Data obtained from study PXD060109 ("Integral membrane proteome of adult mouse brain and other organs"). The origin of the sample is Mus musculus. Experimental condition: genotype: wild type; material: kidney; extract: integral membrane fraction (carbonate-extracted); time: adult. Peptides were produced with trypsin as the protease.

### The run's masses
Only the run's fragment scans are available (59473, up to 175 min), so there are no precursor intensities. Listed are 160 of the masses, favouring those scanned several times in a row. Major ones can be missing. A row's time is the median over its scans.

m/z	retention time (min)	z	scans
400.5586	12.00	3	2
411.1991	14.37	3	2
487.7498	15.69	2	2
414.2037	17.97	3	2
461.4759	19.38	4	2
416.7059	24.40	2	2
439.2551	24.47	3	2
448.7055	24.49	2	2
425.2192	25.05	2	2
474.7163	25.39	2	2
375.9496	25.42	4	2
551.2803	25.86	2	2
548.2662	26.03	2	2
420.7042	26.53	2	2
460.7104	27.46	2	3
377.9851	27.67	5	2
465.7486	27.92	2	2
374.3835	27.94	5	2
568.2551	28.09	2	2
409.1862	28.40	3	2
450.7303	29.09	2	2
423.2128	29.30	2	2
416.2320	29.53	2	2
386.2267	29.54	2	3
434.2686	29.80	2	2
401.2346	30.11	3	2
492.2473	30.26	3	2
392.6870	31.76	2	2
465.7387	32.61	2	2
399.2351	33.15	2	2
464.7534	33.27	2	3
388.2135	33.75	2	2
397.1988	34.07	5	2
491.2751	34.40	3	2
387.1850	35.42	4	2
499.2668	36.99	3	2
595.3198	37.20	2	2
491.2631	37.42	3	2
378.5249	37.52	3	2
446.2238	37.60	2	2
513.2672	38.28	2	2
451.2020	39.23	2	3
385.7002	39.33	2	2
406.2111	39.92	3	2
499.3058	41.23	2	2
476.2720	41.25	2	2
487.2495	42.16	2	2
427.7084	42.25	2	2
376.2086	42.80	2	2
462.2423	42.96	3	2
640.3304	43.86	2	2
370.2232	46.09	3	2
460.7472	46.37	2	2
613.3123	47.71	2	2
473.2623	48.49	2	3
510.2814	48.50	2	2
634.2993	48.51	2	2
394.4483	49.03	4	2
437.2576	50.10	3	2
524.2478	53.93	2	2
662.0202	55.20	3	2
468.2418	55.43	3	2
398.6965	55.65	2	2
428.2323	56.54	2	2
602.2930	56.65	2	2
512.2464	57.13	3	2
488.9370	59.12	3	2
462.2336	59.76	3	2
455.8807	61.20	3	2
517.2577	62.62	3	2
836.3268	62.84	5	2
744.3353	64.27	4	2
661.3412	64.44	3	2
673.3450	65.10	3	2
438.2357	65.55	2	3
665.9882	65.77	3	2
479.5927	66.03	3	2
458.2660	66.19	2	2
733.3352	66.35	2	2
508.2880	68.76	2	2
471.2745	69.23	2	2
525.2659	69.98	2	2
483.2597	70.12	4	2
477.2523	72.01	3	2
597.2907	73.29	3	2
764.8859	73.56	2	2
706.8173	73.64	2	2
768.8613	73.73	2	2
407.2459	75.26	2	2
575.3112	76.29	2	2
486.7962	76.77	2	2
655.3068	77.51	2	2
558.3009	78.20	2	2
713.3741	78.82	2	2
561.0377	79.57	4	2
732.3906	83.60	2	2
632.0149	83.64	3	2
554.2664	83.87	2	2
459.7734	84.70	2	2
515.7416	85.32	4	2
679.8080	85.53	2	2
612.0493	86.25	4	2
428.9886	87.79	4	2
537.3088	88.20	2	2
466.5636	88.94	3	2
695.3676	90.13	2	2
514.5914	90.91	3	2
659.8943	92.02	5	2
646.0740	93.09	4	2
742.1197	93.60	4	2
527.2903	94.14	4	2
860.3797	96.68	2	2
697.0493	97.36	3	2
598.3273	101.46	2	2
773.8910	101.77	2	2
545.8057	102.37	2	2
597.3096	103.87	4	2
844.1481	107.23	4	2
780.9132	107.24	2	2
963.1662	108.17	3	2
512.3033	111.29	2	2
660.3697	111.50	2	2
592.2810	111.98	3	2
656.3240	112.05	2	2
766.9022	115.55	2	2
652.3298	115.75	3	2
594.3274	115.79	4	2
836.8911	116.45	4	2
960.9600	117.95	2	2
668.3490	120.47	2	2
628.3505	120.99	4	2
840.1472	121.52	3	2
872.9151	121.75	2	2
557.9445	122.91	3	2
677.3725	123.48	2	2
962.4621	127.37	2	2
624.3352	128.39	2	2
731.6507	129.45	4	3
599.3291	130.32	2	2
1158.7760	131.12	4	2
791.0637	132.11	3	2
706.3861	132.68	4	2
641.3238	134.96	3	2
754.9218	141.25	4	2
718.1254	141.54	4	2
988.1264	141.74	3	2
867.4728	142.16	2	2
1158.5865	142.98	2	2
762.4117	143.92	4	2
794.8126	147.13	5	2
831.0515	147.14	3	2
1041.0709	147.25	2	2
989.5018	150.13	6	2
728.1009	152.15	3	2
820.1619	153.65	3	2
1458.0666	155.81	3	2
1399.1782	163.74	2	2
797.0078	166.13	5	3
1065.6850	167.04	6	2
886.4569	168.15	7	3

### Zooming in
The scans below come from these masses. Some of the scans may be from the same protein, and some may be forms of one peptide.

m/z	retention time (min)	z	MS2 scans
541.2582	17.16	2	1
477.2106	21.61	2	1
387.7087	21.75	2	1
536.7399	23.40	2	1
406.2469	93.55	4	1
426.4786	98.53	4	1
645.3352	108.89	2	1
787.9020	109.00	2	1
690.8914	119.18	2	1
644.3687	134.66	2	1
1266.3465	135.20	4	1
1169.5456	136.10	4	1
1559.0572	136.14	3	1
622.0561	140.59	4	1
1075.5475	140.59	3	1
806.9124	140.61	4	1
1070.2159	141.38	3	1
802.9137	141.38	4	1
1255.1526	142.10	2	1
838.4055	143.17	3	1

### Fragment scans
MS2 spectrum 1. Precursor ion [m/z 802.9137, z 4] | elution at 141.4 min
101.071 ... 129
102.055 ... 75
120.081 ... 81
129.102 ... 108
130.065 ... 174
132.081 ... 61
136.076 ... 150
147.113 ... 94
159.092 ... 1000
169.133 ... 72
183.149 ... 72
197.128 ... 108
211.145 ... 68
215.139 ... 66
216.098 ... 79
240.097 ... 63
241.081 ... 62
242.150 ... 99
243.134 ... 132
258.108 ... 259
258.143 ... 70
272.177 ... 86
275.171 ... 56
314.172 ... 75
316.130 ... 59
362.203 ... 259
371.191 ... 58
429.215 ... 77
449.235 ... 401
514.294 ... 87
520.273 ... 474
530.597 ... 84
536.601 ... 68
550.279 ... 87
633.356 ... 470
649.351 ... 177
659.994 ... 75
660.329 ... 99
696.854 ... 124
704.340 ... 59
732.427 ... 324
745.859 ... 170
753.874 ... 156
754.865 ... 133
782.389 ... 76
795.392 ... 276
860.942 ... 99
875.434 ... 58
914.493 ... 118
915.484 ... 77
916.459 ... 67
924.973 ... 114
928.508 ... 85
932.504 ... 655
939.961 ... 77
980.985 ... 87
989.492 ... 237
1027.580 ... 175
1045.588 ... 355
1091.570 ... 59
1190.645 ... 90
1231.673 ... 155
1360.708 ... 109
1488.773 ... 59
Leading candidate: VPIMAHPPAIYSDNTLQEWLEAVLASSQK
Posterior probability: 99%
Protein: Protein FAM151A (Fam151a, Q8QZW3)
Peak identities:
mz,ion
101.071,imm. Q
102.055,imm. E
129.102,y1-H2O
136.076,imm. Y
147.113,y1
159.092,imm. W
169.133,a2
183.149,int PI-CO
197.128,b2
211.145,int PI
215.139,int TL
216.098,int NT
240.097,int QE-H2O
242.150,int LQ
243.134,int LE
258.108,int QE
258.143,y2-NH3
275.171,y2
314.172,int LEA
316.130,int EW
362.203,y3
371.191,int LQE
429.215,int EWL
449.235,y4
514.294,b10²⁺
520.273,y5
550.279,int PIMAH
633.356,y6
649.351,b6
696.854,b13²⁺
732.427,y7
753.874,b14²⁺
795.392,b15-H2O²⁺
860.942,b16²⁺
914.493,b9
915.484,y9-NH3
916.459,b17-NH3²⁺
924.973,b17²⁺
932.504,y9
980.985,b18-NH3²⁺
989.492,b18²⁺
1027.580,b10
1045.588,y10
1190.645,b11
1231.673,y11
1360.708,y12
1488.773,y13

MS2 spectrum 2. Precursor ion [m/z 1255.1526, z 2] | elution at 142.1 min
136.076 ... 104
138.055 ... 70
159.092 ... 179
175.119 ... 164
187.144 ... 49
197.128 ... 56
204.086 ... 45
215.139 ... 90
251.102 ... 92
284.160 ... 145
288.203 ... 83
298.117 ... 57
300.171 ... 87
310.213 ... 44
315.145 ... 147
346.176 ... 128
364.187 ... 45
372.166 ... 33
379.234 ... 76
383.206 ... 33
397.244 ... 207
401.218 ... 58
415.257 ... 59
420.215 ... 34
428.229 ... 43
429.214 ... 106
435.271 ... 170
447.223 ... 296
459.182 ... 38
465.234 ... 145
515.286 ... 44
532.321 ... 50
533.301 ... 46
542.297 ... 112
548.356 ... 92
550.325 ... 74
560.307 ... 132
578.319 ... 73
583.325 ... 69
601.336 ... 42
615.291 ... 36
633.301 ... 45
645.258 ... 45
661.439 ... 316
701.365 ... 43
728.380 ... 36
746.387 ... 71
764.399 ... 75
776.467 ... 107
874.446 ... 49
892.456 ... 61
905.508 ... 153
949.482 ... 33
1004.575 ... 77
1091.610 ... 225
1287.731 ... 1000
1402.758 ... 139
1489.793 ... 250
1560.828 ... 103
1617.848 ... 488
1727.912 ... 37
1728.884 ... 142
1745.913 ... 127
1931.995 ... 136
Leading candidate: YSLTLWQGASDPVSVEDLLFIR
Posterior probability: 99%
Protein: Protein FAM151A (Fam151a, Q8QZW3)
Peak identities:
mz,ion
136.076,imm. Y
159.092,imm. W
175.119,y1
187.144,int LT-CO
197.128,int PV
215.139,int LT
251.102,b2
284.160,int PVS
288.203,y2
300.171,int LW
315.145,int WQ
346.176,b3-H2O
364.187,b3
372.166,int WQG
383.206,int TLW-H2O
401.218,int TLW
415.257,int SLTL
428.229,int LWQ
435.271,y3
447.223,b4-H2O
465.234,b4
548.356,y4
550.325,a5
560.307,b5-H2O
578.319,b5
661.439,y5
746.387,b6-H2O
764.399,b6
776.467,y6
874.446,b7-H2O
892.456,b7
905.508,y7
949.482,b8
1004.575,y8
1091.610,y9
1287.731,y11
1402.758,y12
1489.793,y13
1560.828,y14
1617.848,y15
1728.884,y16-NH3
1745.913,y16
1931.995,y17

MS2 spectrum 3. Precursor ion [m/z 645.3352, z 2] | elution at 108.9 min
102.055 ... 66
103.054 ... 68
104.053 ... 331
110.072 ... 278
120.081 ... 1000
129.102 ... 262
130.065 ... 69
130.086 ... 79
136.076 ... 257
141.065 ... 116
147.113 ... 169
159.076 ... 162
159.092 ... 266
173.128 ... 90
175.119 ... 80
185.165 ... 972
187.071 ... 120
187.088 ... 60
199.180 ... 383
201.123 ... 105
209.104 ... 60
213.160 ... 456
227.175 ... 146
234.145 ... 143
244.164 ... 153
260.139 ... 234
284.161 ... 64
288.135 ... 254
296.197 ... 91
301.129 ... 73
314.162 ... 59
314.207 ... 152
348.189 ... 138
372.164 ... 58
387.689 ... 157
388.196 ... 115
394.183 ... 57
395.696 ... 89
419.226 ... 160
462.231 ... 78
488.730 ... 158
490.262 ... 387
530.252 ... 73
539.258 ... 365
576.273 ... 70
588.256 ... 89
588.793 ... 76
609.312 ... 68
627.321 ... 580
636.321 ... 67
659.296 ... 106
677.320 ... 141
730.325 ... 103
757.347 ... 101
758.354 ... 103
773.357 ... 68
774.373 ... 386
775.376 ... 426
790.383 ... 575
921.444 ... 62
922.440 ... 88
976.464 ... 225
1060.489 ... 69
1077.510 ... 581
Leading candidate: LVTWYHAANSK
Posterior probability: 99%
Protein: Protein FAM151A (Fam151a, Q8QZW3)
Peak identities:
mz,ion
110.072,imm. H
129.102,y1-H2O
130.086,y1-NH3
136.076,imm. Y
147.113,y1
159.092,imm. W
173.128,int VT-CO
185.165,a2
201.123,int VT
209.104,int HA
213.160,b2
234.145,y2
260.139,int TW-CO
288.135,int TW
296.197,b3-H2O
301.129,int YH
314.162,y6²⁺
314.207,b3
348.189,y3
372.164,int YHA
394.183,int HAAN
395.696,y7²⁺
419.226,y4
488.730,y8²⁺
490.262,y5
530.252,y9-H2O²⁺
539.258,y9²⁺
588.256,int TWYH
588.793,y10²⁺
609.312,y6-H2O
627.321,y6
773.357,y7-NH3
790.383,y7
976.464,y8
1060.489,y9-NH3
1077.510,y9

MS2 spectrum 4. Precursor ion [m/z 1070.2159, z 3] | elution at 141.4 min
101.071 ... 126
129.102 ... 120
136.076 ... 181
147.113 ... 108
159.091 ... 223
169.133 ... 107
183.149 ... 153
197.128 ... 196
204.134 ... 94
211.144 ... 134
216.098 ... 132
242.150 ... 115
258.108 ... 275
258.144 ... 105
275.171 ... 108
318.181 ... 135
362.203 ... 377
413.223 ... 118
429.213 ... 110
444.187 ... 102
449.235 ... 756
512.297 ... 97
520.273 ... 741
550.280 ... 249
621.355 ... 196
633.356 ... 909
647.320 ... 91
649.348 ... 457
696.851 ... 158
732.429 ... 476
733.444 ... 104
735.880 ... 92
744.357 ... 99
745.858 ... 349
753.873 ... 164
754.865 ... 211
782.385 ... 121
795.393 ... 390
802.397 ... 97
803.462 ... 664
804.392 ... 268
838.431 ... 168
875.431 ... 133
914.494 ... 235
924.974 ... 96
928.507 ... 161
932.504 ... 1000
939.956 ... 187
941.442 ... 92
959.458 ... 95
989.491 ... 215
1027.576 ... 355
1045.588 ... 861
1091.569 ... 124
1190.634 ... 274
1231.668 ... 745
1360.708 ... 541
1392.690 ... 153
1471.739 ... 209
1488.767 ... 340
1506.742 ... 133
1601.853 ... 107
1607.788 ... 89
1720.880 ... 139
The same neutral mass as scan 1, at another charge and at about the same time. Shared peaks include scan 1's y5, y6, y7, y9, y10, y11, y12 and y13.
Leading candidate: VPIMAHPPAIYSDNTLQEWLEAVLASSQK
Posterior probability: 99%
Protein: Protein FAM151A (Fam151a, Q8QZW3)
Peak identities:
mz,ion
101.071,imm. Q
129.102,y1-H2O
136.076,imm. Y
147.113,y1
159.091,imm. W
169.133,a2
183.149,int PI-CO
197.128,b2
211.144,int PI
216.098,int NT
242.150,int LQ
258.108,int QE
258.144,y2-NH3
275.171,y2
362.203,y3
413.223,b8-H2O²⁺
429.213,int EWL
444.187,int QEW
449.235,y4
520.273,y5
550.280,int PIMAH
621.355,a6
633.356,y6
649.348,b6
696.851,b13²⁺
732.429,y7
735.880,y13-H2O²⁺
753.873,b14²⁺
795.393,b15-H2O²⁺
803.462,y8
804.392,b15²⁺
914.494,b9
924.974,b17²⁺
932.504,y9
989.491,b18²⁺
1027.576,b10
1045.588,y10
1190.634,b11
1231.668,y11
1360.708,y12
1392.690,b13
1471.739,y13-NH3
1488.767,y13
1506.742,b14
1601.853,y14
1607.788,b15
1720.880,b16

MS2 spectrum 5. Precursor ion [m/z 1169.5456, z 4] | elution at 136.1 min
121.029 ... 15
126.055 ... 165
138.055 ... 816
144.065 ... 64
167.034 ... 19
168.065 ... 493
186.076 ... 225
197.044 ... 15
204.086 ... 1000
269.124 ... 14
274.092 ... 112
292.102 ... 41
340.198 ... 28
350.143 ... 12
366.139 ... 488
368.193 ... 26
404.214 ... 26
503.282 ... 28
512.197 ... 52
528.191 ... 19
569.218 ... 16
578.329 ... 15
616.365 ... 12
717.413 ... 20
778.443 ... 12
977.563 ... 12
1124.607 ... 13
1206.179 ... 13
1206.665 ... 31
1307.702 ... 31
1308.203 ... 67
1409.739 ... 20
Leading candidate: unknown

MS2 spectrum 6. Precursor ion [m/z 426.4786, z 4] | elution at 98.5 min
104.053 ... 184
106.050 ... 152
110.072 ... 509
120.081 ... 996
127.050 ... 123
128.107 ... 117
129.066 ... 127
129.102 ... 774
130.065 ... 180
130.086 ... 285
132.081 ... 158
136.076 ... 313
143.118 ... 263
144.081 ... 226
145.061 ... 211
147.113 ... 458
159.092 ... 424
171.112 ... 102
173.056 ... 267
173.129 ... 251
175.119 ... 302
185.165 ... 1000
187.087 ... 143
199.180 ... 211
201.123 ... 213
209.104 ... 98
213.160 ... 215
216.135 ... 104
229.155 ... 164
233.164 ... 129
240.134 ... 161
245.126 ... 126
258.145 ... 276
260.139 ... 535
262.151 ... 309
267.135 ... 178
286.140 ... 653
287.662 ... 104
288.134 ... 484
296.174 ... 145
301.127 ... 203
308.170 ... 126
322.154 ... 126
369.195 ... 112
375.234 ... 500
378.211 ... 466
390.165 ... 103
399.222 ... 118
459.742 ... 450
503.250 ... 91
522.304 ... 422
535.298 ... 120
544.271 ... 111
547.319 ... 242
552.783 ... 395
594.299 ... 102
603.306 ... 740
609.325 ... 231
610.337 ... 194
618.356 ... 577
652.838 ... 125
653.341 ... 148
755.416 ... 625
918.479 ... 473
Leading candidate: DGLLVTWYHAANSKK
Posterior probability: 99%
Protein: Protein FAM151A (Fam151a, Q8QZW3)
Peak identities:
mz,ion
110.072,imm. H
129.102,y1-H2O
130.086,y1-NH3
136.076,imm. Y
145.061,a2
147.113,y1
159.092,imm. W
173.056,b2
173.129,int VT-CO
185.165,int LV-CO
201.123,int VT
209.104,int HA
213.160,int LV
216.135,int SK
258.145,a3
260.139,int TW-CO
286.140,b3
288.134,int TW
301.127,int YH
378.211,y7²⁺
399.222,b4
459.742,y8²⁺
544.271,y9-NH3²⁺
547.319,y5
552.783,y9²⁺
594.299,y10-H2O²⁺
603.306,y10²⁺
618.356,y6
652.838,y11²⁺
653.341,y11²⁺ isotope
755.416,y7
918.479,y8
Probably mixed in: GLHLNMSFISR, 3+, precursor 425.56. Ions: b2 171.112, y1 175.119, y2 262.151, b3 308.170, y3 375.234, y4 522.304, b5 535.298

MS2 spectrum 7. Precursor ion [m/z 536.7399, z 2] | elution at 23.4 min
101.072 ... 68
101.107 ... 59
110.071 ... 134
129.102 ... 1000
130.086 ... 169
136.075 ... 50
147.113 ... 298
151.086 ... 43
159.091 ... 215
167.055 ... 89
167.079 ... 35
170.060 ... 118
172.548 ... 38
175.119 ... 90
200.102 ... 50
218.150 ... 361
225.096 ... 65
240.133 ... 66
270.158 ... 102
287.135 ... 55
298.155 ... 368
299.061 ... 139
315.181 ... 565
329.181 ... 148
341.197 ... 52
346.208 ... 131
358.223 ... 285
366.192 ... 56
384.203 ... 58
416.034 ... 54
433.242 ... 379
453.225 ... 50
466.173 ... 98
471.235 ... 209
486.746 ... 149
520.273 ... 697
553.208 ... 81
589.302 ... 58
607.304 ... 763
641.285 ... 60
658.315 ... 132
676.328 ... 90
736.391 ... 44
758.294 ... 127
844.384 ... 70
Leading candidate: KWC[Trioxidation]SSSQAK
Posterior probability: 90%
Protein: Protein FAM151A (Fam151a, Q8QZW3)
Peak identities:
mz,ion
101.072,imm. Q
101.107,a1
129.102,y1-H2O
130.086,y1-NH3
147.113,y1
159.091,imm. W
200.102,int QA
218.150,y2
287.135,int SQA
298.155,b2-NH3
315.181,b2
329.181,y3-NH3
346.208,y3
433.242,y4
466.173,b3
520.273,y5
553.208,b4
607.304,y6
758.294,y7

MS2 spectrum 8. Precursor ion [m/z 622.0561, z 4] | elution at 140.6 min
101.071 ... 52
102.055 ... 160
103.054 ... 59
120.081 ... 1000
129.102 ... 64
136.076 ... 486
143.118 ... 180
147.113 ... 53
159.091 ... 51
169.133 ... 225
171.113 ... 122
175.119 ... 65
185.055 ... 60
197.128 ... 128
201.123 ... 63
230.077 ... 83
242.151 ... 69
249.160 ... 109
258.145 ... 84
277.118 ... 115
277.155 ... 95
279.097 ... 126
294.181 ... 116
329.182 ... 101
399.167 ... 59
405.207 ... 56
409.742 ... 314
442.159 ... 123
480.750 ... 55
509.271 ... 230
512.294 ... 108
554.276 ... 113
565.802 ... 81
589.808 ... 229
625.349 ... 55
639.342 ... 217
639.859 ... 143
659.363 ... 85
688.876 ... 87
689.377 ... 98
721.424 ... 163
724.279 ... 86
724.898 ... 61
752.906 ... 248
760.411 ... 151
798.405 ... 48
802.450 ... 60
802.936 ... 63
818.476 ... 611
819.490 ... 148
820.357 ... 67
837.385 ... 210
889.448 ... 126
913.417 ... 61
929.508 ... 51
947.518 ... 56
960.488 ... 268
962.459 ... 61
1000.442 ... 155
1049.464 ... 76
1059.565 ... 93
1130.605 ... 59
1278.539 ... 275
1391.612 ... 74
Leading candidate: DNSAAHQIYYDLFEPVLSQFK
Posterior probability: 99%
Protein: Protein FAM151A (Fam151a, Q8QZW3)
Peak identities:
mz,ion
101.071,imm. Q
102.055,imm. E
120.081,imm. F
129.102,y1-H2O
136.076,imm. Y
147.113,y1
169.133,int PV-CO
197.128,int PV
201.123,int LS
230.077,b2
242.151,int QI
277.118,int FE
277.155,y2-NH3
279.097,int YD
294.181,y2
329.182,int LSQ
409.742,y7²⁺
442.159,b5-NH3
509.271,y4
721.424,y6
818.476,y7
820.357,b8-NH3
837.385,b8
929.508,y8-H2O
947.518,y8
1000.442,b9
1278.539,b11
1391.612,b12
Probably mixed in: IYLAAHFPHQVVAGVLSGIAVAETFSHIR, 5+, precursor 621.54. Ions: y1 175.119, y4 512.294, y5 659.363, y6 760.411, y7 889.448, y8 960.488

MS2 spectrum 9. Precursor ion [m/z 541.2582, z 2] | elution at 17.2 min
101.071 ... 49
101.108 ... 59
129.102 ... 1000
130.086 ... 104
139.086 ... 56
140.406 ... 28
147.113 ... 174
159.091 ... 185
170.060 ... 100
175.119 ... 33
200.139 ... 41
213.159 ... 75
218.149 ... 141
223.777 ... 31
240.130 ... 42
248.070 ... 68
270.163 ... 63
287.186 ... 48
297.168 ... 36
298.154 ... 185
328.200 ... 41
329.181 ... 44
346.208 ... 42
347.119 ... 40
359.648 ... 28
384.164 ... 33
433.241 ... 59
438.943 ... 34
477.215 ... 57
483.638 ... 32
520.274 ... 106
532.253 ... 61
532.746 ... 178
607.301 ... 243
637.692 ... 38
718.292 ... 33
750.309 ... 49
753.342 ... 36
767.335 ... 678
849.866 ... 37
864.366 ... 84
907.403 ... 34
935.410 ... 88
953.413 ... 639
Against scan 7, this peptide measures about 9.04 Da heavier. Recurring here: that scan's y1, y2, y3, y4, y5 and y6. Moved by the same mass: scan 7's y7 to 767.335.
Leading candidate: KWC[Carbamidomethyl]SSSQAK
Posterior probability: 99%
Protein: Protein FAM151A (Fam151a, Q8QZW3)
Peak identities:
mz,ion
101.071,imm. Q
101.108,a1
129.102,y1-H2O
130.086,y1-NH3
147.113,y1
159.091,imm. W
200.139,y2-H2O
218.149,y2
248.070,int C[Carbamidomethyl]S
287.186,a2
297.168,b2-H2O
298.154,b2-NH3
328.200,y3-H2O
329.181,y3-NH3
346.208,y3
347.119,int WC[Carbamidomethyl]
359.648,b6-H2O²⁺
433.241,y4
477.215,y8²⁺
520.274,y5
532.253,prec-H2O²⁺
532.746,prec-NH3²⁺
607.301,y6
718.292,b6-H2O
750.309,y7-NH3
767.335,y7
864.366,b7
907.403,a8
935.410,b8
953.413,y8

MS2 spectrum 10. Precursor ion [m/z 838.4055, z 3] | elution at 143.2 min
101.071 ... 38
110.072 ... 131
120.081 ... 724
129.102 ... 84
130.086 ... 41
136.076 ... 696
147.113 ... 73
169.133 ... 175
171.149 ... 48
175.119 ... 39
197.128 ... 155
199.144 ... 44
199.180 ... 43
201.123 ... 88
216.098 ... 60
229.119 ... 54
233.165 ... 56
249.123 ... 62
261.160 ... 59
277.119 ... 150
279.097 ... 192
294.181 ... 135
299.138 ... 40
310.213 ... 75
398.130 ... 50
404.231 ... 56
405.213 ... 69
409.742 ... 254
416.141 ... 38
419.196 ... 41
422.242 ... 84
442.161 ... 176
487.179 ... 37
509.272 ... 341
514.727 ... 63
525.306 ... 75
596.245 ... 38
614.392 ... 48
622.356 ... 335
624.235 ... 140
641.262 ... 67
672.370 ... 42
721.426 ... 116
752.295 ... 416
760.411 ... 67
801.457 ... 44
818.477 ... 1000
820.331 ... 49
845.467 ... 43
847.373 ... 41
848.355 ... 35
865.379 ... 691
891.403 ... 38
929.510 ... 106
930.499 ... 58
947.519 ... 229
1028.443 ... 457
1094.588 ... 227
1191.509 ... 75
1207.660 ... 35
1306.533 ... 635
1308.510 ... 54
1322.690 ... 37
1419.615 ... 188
Compared with scan 8, the neutral mass is about 28.00 Da heavier. Shared peaks include scan 8's y1, y2, y4, y6, y7, y7²⁺ and y8. Shifted by that mass: scan 8's b8 to 865.379, b9 to 1028.443, b11 to 1306.533, b12 to 1419.615.
Leading candidate: [Formyl]-DNSAAHQIYYDLFEPVLSQFK
Posterior probability: 80%
Also possible: other (prob. 20%)
Protein: Protein FAM151A (Fam151a, Q8QZW3), if the peptide is right
Peak identities:
mz,ion
101.071,imm. Q
110.072,imm. H
120.081,imm. F
129.102,y1-H2O
130.086,y1-NH3
136.076,imm. Y
147.113,y1
169.133,int PV-CO
197.128,int PV
201.123,int LS
216.098,int SQ
229.119,int DL
233.165,int LF-CO
249.123,int FE-CO
261.160,int LF
277.119,int FE
279.097,int YD
294.181,y2
310.213,int PVL
398.130,b4-H2O
404.231,y3-H2O
405.213,y3-NH3
409.742,y7²⁺
416.141,b4
422.242,y3
442.161,int YYD
487.179,b5
509.272,y4
514.727,b9²⁺
525.306,int PVLSQ
596.245,a6
622.356,y5
624.235,b6
672.370,int PVLSQF
721.426,y6
752.295,b7
801.457,y7-NH3
818.477,y7
847.373,b8-H2O
865.379,b8
929.510,y8-H2O
930.499,y8-NH3
947.519,y8
1028.443,b9
1094.588,y9
1191.509,b10
1306.533,b11
1322.690,y11
1419.615,b12

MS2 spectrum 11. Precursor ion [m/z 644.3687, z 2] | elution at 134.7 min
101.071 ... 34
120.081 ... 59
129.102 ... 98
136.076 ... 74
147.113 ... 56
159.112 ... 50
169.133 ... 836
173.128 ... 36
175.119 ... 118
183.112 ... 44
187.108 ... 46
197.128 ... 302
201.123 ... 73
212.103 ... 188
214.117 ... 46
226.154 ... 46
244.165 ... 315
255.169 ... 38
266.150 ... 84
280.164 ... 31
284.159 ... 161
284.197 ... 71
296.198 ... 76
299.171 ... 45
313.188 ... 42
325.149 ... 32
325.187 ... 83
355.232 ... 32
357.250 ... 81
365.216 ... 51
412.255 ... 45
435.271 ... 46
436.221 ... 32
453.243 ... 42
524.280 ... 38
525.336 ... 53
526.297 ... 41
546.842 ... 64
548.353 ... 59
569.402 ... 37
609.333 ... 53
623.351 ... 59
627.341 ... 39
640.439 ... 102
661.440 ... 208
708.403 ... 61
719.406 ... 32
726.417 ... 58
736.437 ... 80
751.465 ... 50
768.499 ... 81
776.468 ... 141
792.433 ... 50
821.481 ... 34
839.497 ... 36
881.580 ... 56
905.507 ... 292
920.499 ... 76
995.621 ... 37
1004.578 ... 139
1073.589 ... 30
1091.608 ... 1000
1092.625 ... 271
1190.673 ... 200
Compared with scan 2, this peptide measures about 1221.57 Da lighter. Recurring here: scan 2's y1, y3, y4, y5, y6, y7, y8 and y9.
Leading candidate: PVSVEDLLFIR
Posterior probability: 99%
Protein: Protein FAM151A (Fam151a, Q8QZW3)
Peak identities:
mz,ion
120.081,imm. F
159.112,int VS-CO
169.133,a2
175.119,y1
187.108,int VS
197.128,b2
266.150,b3-H2O
284.159,b3
365.216,b4-H2O
435.271,y3
548.353,y4
661.440,y5
776.468,y6
905.507,y7
1004.578,y8
1073.589,y9-H2O
1091.608,y9
1190.673,y10

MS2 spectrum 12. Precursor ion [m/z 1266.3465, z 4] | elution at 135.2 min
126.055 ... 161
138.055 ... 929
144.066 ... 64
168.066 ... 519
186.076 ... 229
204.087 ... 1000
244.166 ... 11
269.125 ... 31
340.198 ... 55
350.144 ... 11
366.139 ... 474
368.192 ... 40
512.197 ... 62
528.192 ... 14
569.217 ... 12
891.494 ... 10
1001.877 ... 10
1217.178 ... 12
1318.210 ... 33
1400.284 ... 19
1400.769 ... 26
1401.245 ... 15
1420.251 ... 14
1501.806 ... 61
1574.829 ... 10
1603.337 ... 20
Leading candidate: no reliable match

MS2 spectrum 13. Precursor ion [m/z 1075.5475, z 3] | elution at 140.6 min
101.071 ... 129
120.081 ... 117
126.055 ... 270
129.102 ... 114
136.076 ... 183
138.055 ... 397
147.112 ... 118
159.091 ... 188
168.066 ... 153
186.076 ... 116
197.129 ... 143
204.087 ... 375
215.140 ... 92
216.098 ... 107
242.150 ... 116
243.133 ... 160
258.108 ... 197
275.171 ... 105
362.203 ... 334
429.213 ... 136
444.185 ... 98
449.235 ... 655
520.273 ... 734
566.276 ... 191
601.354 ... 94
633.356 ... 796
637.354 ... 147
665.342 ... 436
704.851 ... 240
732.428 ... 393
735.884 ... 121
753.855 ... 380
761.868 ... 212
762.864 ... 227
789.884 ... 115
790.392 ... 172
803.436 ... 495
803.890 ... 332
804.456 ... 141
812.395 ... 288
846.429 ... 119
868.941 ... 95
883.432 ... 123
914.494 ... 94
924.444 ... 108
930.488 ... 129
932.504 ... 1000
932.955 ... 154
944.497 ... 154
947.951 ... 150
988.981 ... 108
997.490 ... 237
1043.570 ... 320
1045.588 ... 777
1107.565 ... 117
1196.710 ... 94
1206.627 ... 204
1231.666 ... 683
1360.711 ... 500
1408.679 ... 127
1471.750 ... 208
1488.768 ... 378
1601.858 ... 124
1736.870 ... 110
Compared with scan 4, the neutral mass is about 15.99 Da heavier. The peaks in common include that scan's y6, y7, y9, y10, y11, y12, y13 and y14. Moved by the same mass: scan 4's b6 to 665.342, b9 to 930.488, b10 to 1043.570, b11 to 1206.627, b13 to 1408.679.
Leading candidate: VPIM[Oxidation]AHPPAIYSDNTLQEWLEAVLASSQK
Posterior probability: 99%
Protein: Protein FAM151A (Fam151a, Q8QZW3)
Peak identities:
mz,ion
101.071,imm. Q
129.102,y1-H2O
136.076,imm. Y
147.112,y1
159.091,imm. W
197.129,b2
215.140,int TL
216.098,int NT
242.150,int LQ
243.133,int LE
258.108,int QE
275.171,y2
362.203,y3
429.213,int EWL
444.185,int QEW
449.235,y4
520.273,y5
566.276,int PIM[Oxidation]AH
633.356,y6
665.342,b6
704.851,b13²⁺
732.428,y7
735.884,y13-H2O²⁺
761.868,b14²⁺
803.890,b15-NH3²⁺
812.395,b15²⁺
868.941,b16²⁺
914.494,y9-H2O
924.444,b17-NH3²⁺
930.488,b9
932.504,y9
988.981,b18-NH3²⁺
997.490,b18²⁺
1043.570,b10
1045.588,y10
1206.627,b11
1231.666,y11
1360.711,y12
1408.679,b13
1471.750,y13-NH3
1488.768,y13
1601.858,y14
1736.870,b16

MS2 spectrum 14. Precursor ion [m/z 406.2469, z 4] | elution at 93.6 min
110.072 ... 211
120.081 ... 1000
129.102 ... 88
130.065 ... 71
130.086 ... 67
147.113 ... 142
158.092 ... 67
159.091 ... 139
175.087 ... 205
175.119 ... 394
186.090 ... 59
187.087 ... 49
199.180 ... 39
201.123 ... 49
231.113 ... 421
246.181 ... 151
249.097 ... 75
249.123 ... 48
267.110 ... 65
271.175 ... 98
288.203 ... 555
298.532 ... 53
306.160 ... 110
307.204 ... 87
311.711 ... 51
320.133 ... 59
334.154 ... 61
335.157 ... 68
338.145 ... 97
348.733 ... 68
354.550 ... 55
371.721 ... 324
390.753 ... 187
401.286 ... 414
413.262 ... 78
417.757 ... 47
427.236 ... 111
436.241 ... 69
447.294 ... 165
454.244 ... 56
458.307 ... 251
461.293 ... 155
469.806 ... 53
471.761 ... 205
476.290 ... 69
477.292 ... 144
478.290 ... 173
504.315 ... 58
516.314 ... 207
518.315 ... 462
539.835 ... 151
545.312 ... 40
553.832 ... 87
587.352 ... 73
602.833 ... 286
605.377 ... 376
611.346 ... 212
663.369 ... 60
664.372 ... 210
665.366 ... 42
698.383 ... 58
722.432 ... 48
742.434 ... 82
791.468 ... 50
Leading candidate: IRRPVWINADILR
Posterior probability: 99%
Protein: Protein FAM151A (Fam151a, Q8QZW3)
Peak identities:
mz,ion
158.092,y1-NH3
159.091,imm. W
175.119,y1
271.175,y2-NH3
288.203,y2
311.711,b5²⁺
401.286,y3
461.293,b7²⁺
516.314,y4
518.315,b8²⁺
553.832,b9²⁺
587.352,y5
602.833,b10-NH3²⁺
611.346,b10²⁺
791.468,b6-NH3

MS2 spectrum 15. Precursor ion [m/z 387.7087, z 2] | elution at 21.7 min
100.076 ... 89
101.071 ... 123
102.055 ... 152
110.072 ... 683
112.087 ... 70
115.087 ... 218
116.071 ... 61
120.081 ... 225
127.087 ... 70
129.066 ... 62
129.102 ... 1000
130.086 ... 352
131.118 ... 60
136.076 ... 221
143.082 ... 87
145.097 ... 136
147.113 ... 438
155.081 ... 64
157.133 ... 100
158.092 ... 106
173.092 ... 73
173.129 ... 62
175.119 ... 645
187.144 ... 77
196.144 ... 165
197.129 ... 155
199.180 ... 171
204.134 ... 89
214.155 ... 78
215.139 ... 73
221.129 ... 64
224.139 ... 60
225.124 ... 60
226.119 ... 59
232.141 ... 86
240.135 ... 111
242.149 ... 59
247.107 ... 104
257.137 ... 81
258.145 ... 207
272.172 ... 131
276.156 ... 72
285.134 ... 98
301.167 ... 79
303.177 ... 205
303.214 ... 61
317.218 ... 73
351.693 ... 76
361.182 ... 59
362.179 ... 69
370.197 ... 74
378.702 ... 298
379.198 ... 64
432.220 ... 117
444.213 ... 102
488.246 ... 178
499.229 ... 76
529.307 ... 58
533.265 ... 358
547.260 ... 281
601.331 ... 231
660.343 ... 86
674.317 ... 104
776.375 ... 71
Leading candidate: QLTEAGR
Posterior probability: 98%
Protein: Protein FAM151A (Fam151a, Q8QZW3)
Peak identities:
mz,ion
101.071,a1
102.055,imm. E
112.087,imm. R-NH3
158.092,y1-NH3
175.119,y1
214.155,a2
224.139,b2-H2O
225.124,b2-NH3
232.141,y2
242.149,b2
303.177,y3
378.702,prec-H2O²⁺
379.198,prec-NH3²⁺
432.220,y4
533.265,y5

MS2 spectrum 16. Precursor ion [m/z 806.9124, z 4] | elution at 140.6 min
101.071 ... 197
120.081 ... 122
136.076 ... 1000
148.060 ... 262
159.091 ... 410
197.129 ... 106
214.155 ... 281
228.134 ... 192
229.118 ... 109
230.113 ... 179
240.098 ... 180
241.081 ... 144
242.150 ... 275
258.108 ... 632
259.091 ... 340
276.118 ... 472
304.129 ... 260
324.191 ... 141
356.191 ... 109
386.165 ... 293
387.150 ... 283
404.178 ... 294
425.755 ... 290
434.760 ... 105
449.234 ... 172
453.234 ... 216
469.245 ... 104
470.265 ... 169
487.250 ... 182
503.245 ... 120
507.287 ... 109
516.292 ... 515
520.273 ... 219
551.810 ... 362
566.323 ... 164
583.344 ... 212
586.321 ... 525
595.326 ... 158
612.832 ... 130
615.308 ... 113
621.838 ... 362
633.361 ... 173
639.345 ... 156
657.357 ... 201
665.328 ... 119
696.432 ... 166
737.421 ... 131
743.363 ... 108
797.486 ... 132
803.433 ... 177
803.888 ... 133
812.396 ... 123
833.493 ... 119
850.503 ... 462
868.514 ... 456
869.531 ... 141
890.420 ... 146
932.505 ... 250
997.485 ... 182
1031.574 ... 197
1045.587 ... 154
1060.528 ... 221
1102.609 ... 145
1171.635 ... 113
Same neutral mass as scan 13, in a different charge state and at about the same time. Shared peaks include scan 13's b2, b15²⁺, b18²⁺, y4, y5, y6, y9 and y10.
Leading candidate: VPIM[Oxidation]AHPPAIYSDNTLQEWLEAVLASSQK
Posterior probability: 90%
Protein: Protein FAM151A (Fam151a, Q8QZW3)
Peak identities:
mz,ion
101.071,imm. Q
136.076,imm. Y
159.091,imm. W
197.129,b2
449.234,y4
503.245,y5-NH3
520.273,y5
633.361,y6
803.888,b15-NH3²⁺
812.396,b15²⁺
932.505,y9
997.485,b18²⁺
1045.587,y10

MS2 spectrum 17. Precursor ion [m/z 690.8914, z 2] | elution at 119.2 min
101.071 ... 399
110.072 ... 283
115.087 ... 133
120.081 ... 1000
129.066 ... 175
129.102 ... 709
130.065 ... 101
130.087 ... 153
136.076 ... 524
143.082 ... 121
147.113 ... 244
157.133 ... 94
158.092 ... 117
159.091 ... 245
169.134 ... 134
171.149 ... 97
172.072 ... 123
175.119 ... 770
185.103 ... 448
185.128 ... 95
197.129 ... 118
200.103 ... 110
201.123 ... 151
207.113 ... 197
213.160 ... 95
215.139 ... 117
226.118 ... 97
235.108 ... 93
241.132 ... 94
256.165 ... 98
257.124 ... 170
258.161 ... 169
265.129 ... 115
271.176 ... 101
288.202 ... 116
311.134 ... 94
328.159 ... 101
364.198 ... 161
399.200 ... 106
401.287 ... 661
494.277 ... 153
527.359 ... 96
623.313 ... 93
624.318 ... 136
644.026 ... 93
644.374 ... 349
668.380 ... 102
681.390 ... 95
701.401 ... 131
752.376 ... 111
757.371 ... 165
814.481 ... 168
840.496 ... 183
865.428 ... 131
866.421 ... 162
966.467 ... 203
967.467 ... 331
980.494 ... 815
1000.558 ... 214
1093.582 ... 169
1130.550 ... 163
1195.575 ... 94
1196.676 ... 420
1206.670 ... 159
Compared with scan 14, the neutral mass is about 241.19 Da lighter. Shared peaks include scan 14's y1, y2 and y3.
Leading candidate: [Formyl]-RPVWINADILR
Posterior probability: 85%
Also possible: other (prob. 15%)
Protein: Protein FAM151A (Fam151a, Q8QZW3)
Peak identities:
mz,ion
158.092,y1-NH3
159.091,imm. W
175.119,y1
185.103,b1
265.129,b2-NH3
271.176,y2-NH3
288.202,y2
364.198,b3-NH3
401.287,y3
701.401,y6
814.481,y7
980.494,b8
1000.558,y8
1093.582,b9
1196.676,y10
1206.670,b10

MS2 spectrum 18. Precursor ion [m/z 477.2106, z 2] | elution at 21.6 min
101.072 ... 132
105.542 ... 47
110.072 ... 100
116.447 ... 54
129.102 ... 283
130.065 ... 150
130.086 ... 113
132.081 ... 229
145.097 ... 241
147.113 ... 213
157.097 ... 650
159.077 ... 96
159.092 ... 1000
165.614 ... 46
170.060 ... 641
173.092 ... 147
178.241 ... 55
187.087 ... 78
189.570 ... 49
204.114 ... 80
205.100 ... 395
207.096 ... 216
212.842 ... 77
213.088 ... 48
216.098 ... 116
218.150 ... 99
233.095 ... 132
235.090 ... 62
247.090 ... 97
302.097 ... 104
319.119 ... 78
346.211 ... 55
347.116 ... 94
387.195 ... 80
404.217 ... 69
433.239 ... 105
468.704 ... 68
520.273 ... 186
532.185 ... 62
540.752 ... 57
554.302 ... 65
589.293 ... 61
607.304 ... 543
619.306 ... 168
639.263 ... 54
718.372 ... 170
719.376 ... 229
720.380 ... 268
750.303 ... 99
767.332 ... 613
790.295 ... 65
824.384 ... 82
Relative to scan 9, this peptide measures about 128.10 Da lighter. The peaks in common include that scan's y1, y2, y3, y4, y5, y6 and y7.
Leading candidate: WC[Carbamidomethyl]SSSQAK
Posterior probability: 99%
Protein: Protein FAM151A (Fam151a, Q8QZW3)
Peak identities:
mz,ion
101.072,imm. Q
129.102,y1-H2O
130.086,y1-NH3
147.113,y1
159.092,imm. W
218.150,y2
319.119,a2
346.211,y3
347.116,b2
433.239,y4
468.704,prec-NH3²⁺
520.273,y5
589.293,y6-H2O
607.304,y6
750.303,y7-NH3
767.332,y7

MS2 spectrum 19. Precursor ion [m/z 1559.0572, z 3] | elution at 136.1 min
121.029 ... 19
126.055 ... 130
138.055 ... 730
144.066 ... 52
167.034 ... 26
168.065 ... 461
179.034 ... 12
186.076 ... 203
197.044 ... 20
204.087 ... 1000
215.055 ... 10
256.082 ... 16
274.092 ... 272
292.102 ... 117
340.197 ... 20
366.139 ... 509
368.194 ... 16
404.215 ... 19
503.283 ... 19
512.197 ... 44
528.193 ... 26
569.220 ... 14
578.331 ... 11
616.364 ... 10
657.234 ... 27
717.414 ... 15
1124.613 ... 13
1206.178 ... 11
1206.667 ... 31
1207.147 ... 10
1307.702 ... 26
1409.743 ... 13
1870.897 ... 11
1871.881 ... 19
Leading candidate: no reliable match

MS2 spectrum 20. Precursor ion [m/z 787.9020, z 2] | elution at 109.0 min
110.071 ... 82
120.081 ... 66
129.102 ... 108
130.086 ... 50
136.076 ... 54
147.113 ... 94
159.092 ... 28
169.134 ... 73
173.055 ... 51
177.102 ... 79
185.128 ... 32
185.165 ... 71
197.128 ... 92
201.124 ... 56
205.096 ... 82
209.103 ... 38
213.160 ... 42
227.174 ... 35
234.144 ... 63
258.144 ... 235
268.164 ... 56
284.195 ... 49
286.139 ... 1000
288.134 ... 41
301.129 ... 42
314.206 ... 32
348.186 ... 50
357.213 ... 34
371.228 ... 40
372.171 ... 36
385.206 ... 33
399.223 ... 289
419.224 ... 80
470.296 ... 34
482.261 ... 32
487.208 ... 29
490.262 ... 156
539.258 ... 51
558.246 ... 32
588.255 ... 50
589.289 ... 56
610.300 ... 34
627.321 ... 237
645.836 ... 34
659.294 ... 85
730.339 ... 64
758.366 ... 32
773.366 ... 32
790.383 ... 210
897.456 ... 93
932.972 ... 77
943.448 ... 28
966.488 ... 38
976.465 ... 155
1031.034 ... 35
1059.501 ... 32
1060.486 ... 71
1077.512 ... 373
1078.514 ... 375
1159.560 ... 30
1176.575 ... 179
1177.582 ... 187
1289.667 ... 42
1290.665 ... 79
Compared with scan 6, the neutral mass is about 128.10 Da lighter. Shared peaks include that scan's b2, b3, b4 and y1. Moved by the same mass, divided by the ion's charge: scan 6's y5 to 419.224 (y4 here), y6 to 490.262 (y5 here), y7 to 627.321 (y6 here), y8 to 790.383 (y7 here), y10²⁺ to 539.258 (y9²⁺ here).
Leading candidate: DGLLVTWYHAANSK
Posterior probability: 99%
Protein: Protein FAM151A (Fam151a, Q8QZW3)
Peak identities:
mz,ion
110.071,imm. H
129.102,y1-H2O
130.086,y1-NH3
136.076,imm. Y
147.113,y1
159.092,imm. W
173.055,b2
185.165,int LV-CO
201.124,int VT
209.103,int HA
213.160,int LV
227.174,int LL
234.144,y2
258.144,a3
284.195,int GLL
286.139,b3
288.134,int TW
301.129,int YH
314.206,int LVT
348.186,y3
371.228,a4
399.223,b4
419.224,y4
487.208,int WYH
490.262,y5
539.258,y9²⁺
558.246,int WYHA
588.255,int TWYH
610.300,y6-NH3
627.321,y6
790.383,y7
976.465,y8
1059.501,y9-H2O
1060.486,y9-NH3
1077.512,y9
1078.514,y9 isotope
1159.560,y10-NH3
1176.575,y10
1177.582,y10 isotope
1289.667,y11

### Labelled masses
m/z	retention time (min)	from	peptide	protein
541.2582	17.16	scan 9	KWC[Carbamidomethyl]SSSQAK	Fam151a
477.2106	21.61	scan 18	WC[Carbamidomethyl]SSSQAK	Fam151a
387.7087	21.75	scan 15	QLTEAGR	Fam151a
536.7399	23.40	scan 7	KWC[Trioxidation]SSSQAK	Fam151a
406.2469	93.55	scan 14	IRRPVWINADILR	Fam151a
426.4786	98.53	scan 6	DGLLVTWYHAANSKK	Fam151a
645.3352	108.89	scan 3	LVTWYHAANSK	Fam151a
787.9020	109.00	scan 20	DGLLVTWYHAANSK	Fam151a
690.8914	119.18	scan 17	[Formyl]-RPVWINADILR	Fam151a
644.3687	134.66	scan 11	PVSVEDLLFIR	Fam151a
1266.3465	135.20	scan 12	unknown	-
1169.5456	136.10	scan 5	unknown	-
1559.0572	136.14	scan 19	unknown	-
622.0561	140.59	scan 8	DNSAAHQIYYDLFEPVLSQFK	Fam151a
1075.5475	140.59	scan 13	VPIM[Oxidation]AHPPAIYSDNTLQEWLEAVLASSQK	Fam151a
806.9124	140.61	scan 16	VPIM[Oxidation]AHPPAIYSDNTLQEWLEAVLASSQK	Fam151a
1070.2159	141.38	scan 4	VPIMAHPPAIYSDNTLQEWLEAVLASSQK	Fam151a
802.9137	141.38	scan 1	VPIMAHPPAIYSDNTLQEWLEAVLASSQK	Fam151a
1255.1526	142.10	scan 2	YSLTLWQGASDPVSVEDLLFIR	Fam151a
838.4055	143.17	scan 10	[Formyl]-DNSAAHQIYYDLFEPVLSQFK (uncertain)	Fam151a, if the peptide is right

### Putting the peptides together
- Scans 1, 2, 3, 4, 6, 7, 8, 9, 11, 13, 14, 15, 16, 17, 18 and 20: 12 peptides of Protein FAM151A (Fam151a, Q8QZW3). These scans cover residues 5-13, 70-84, 114-142, 163-182 and 272-314 of its 608 residues. Scan 10 may belong here too.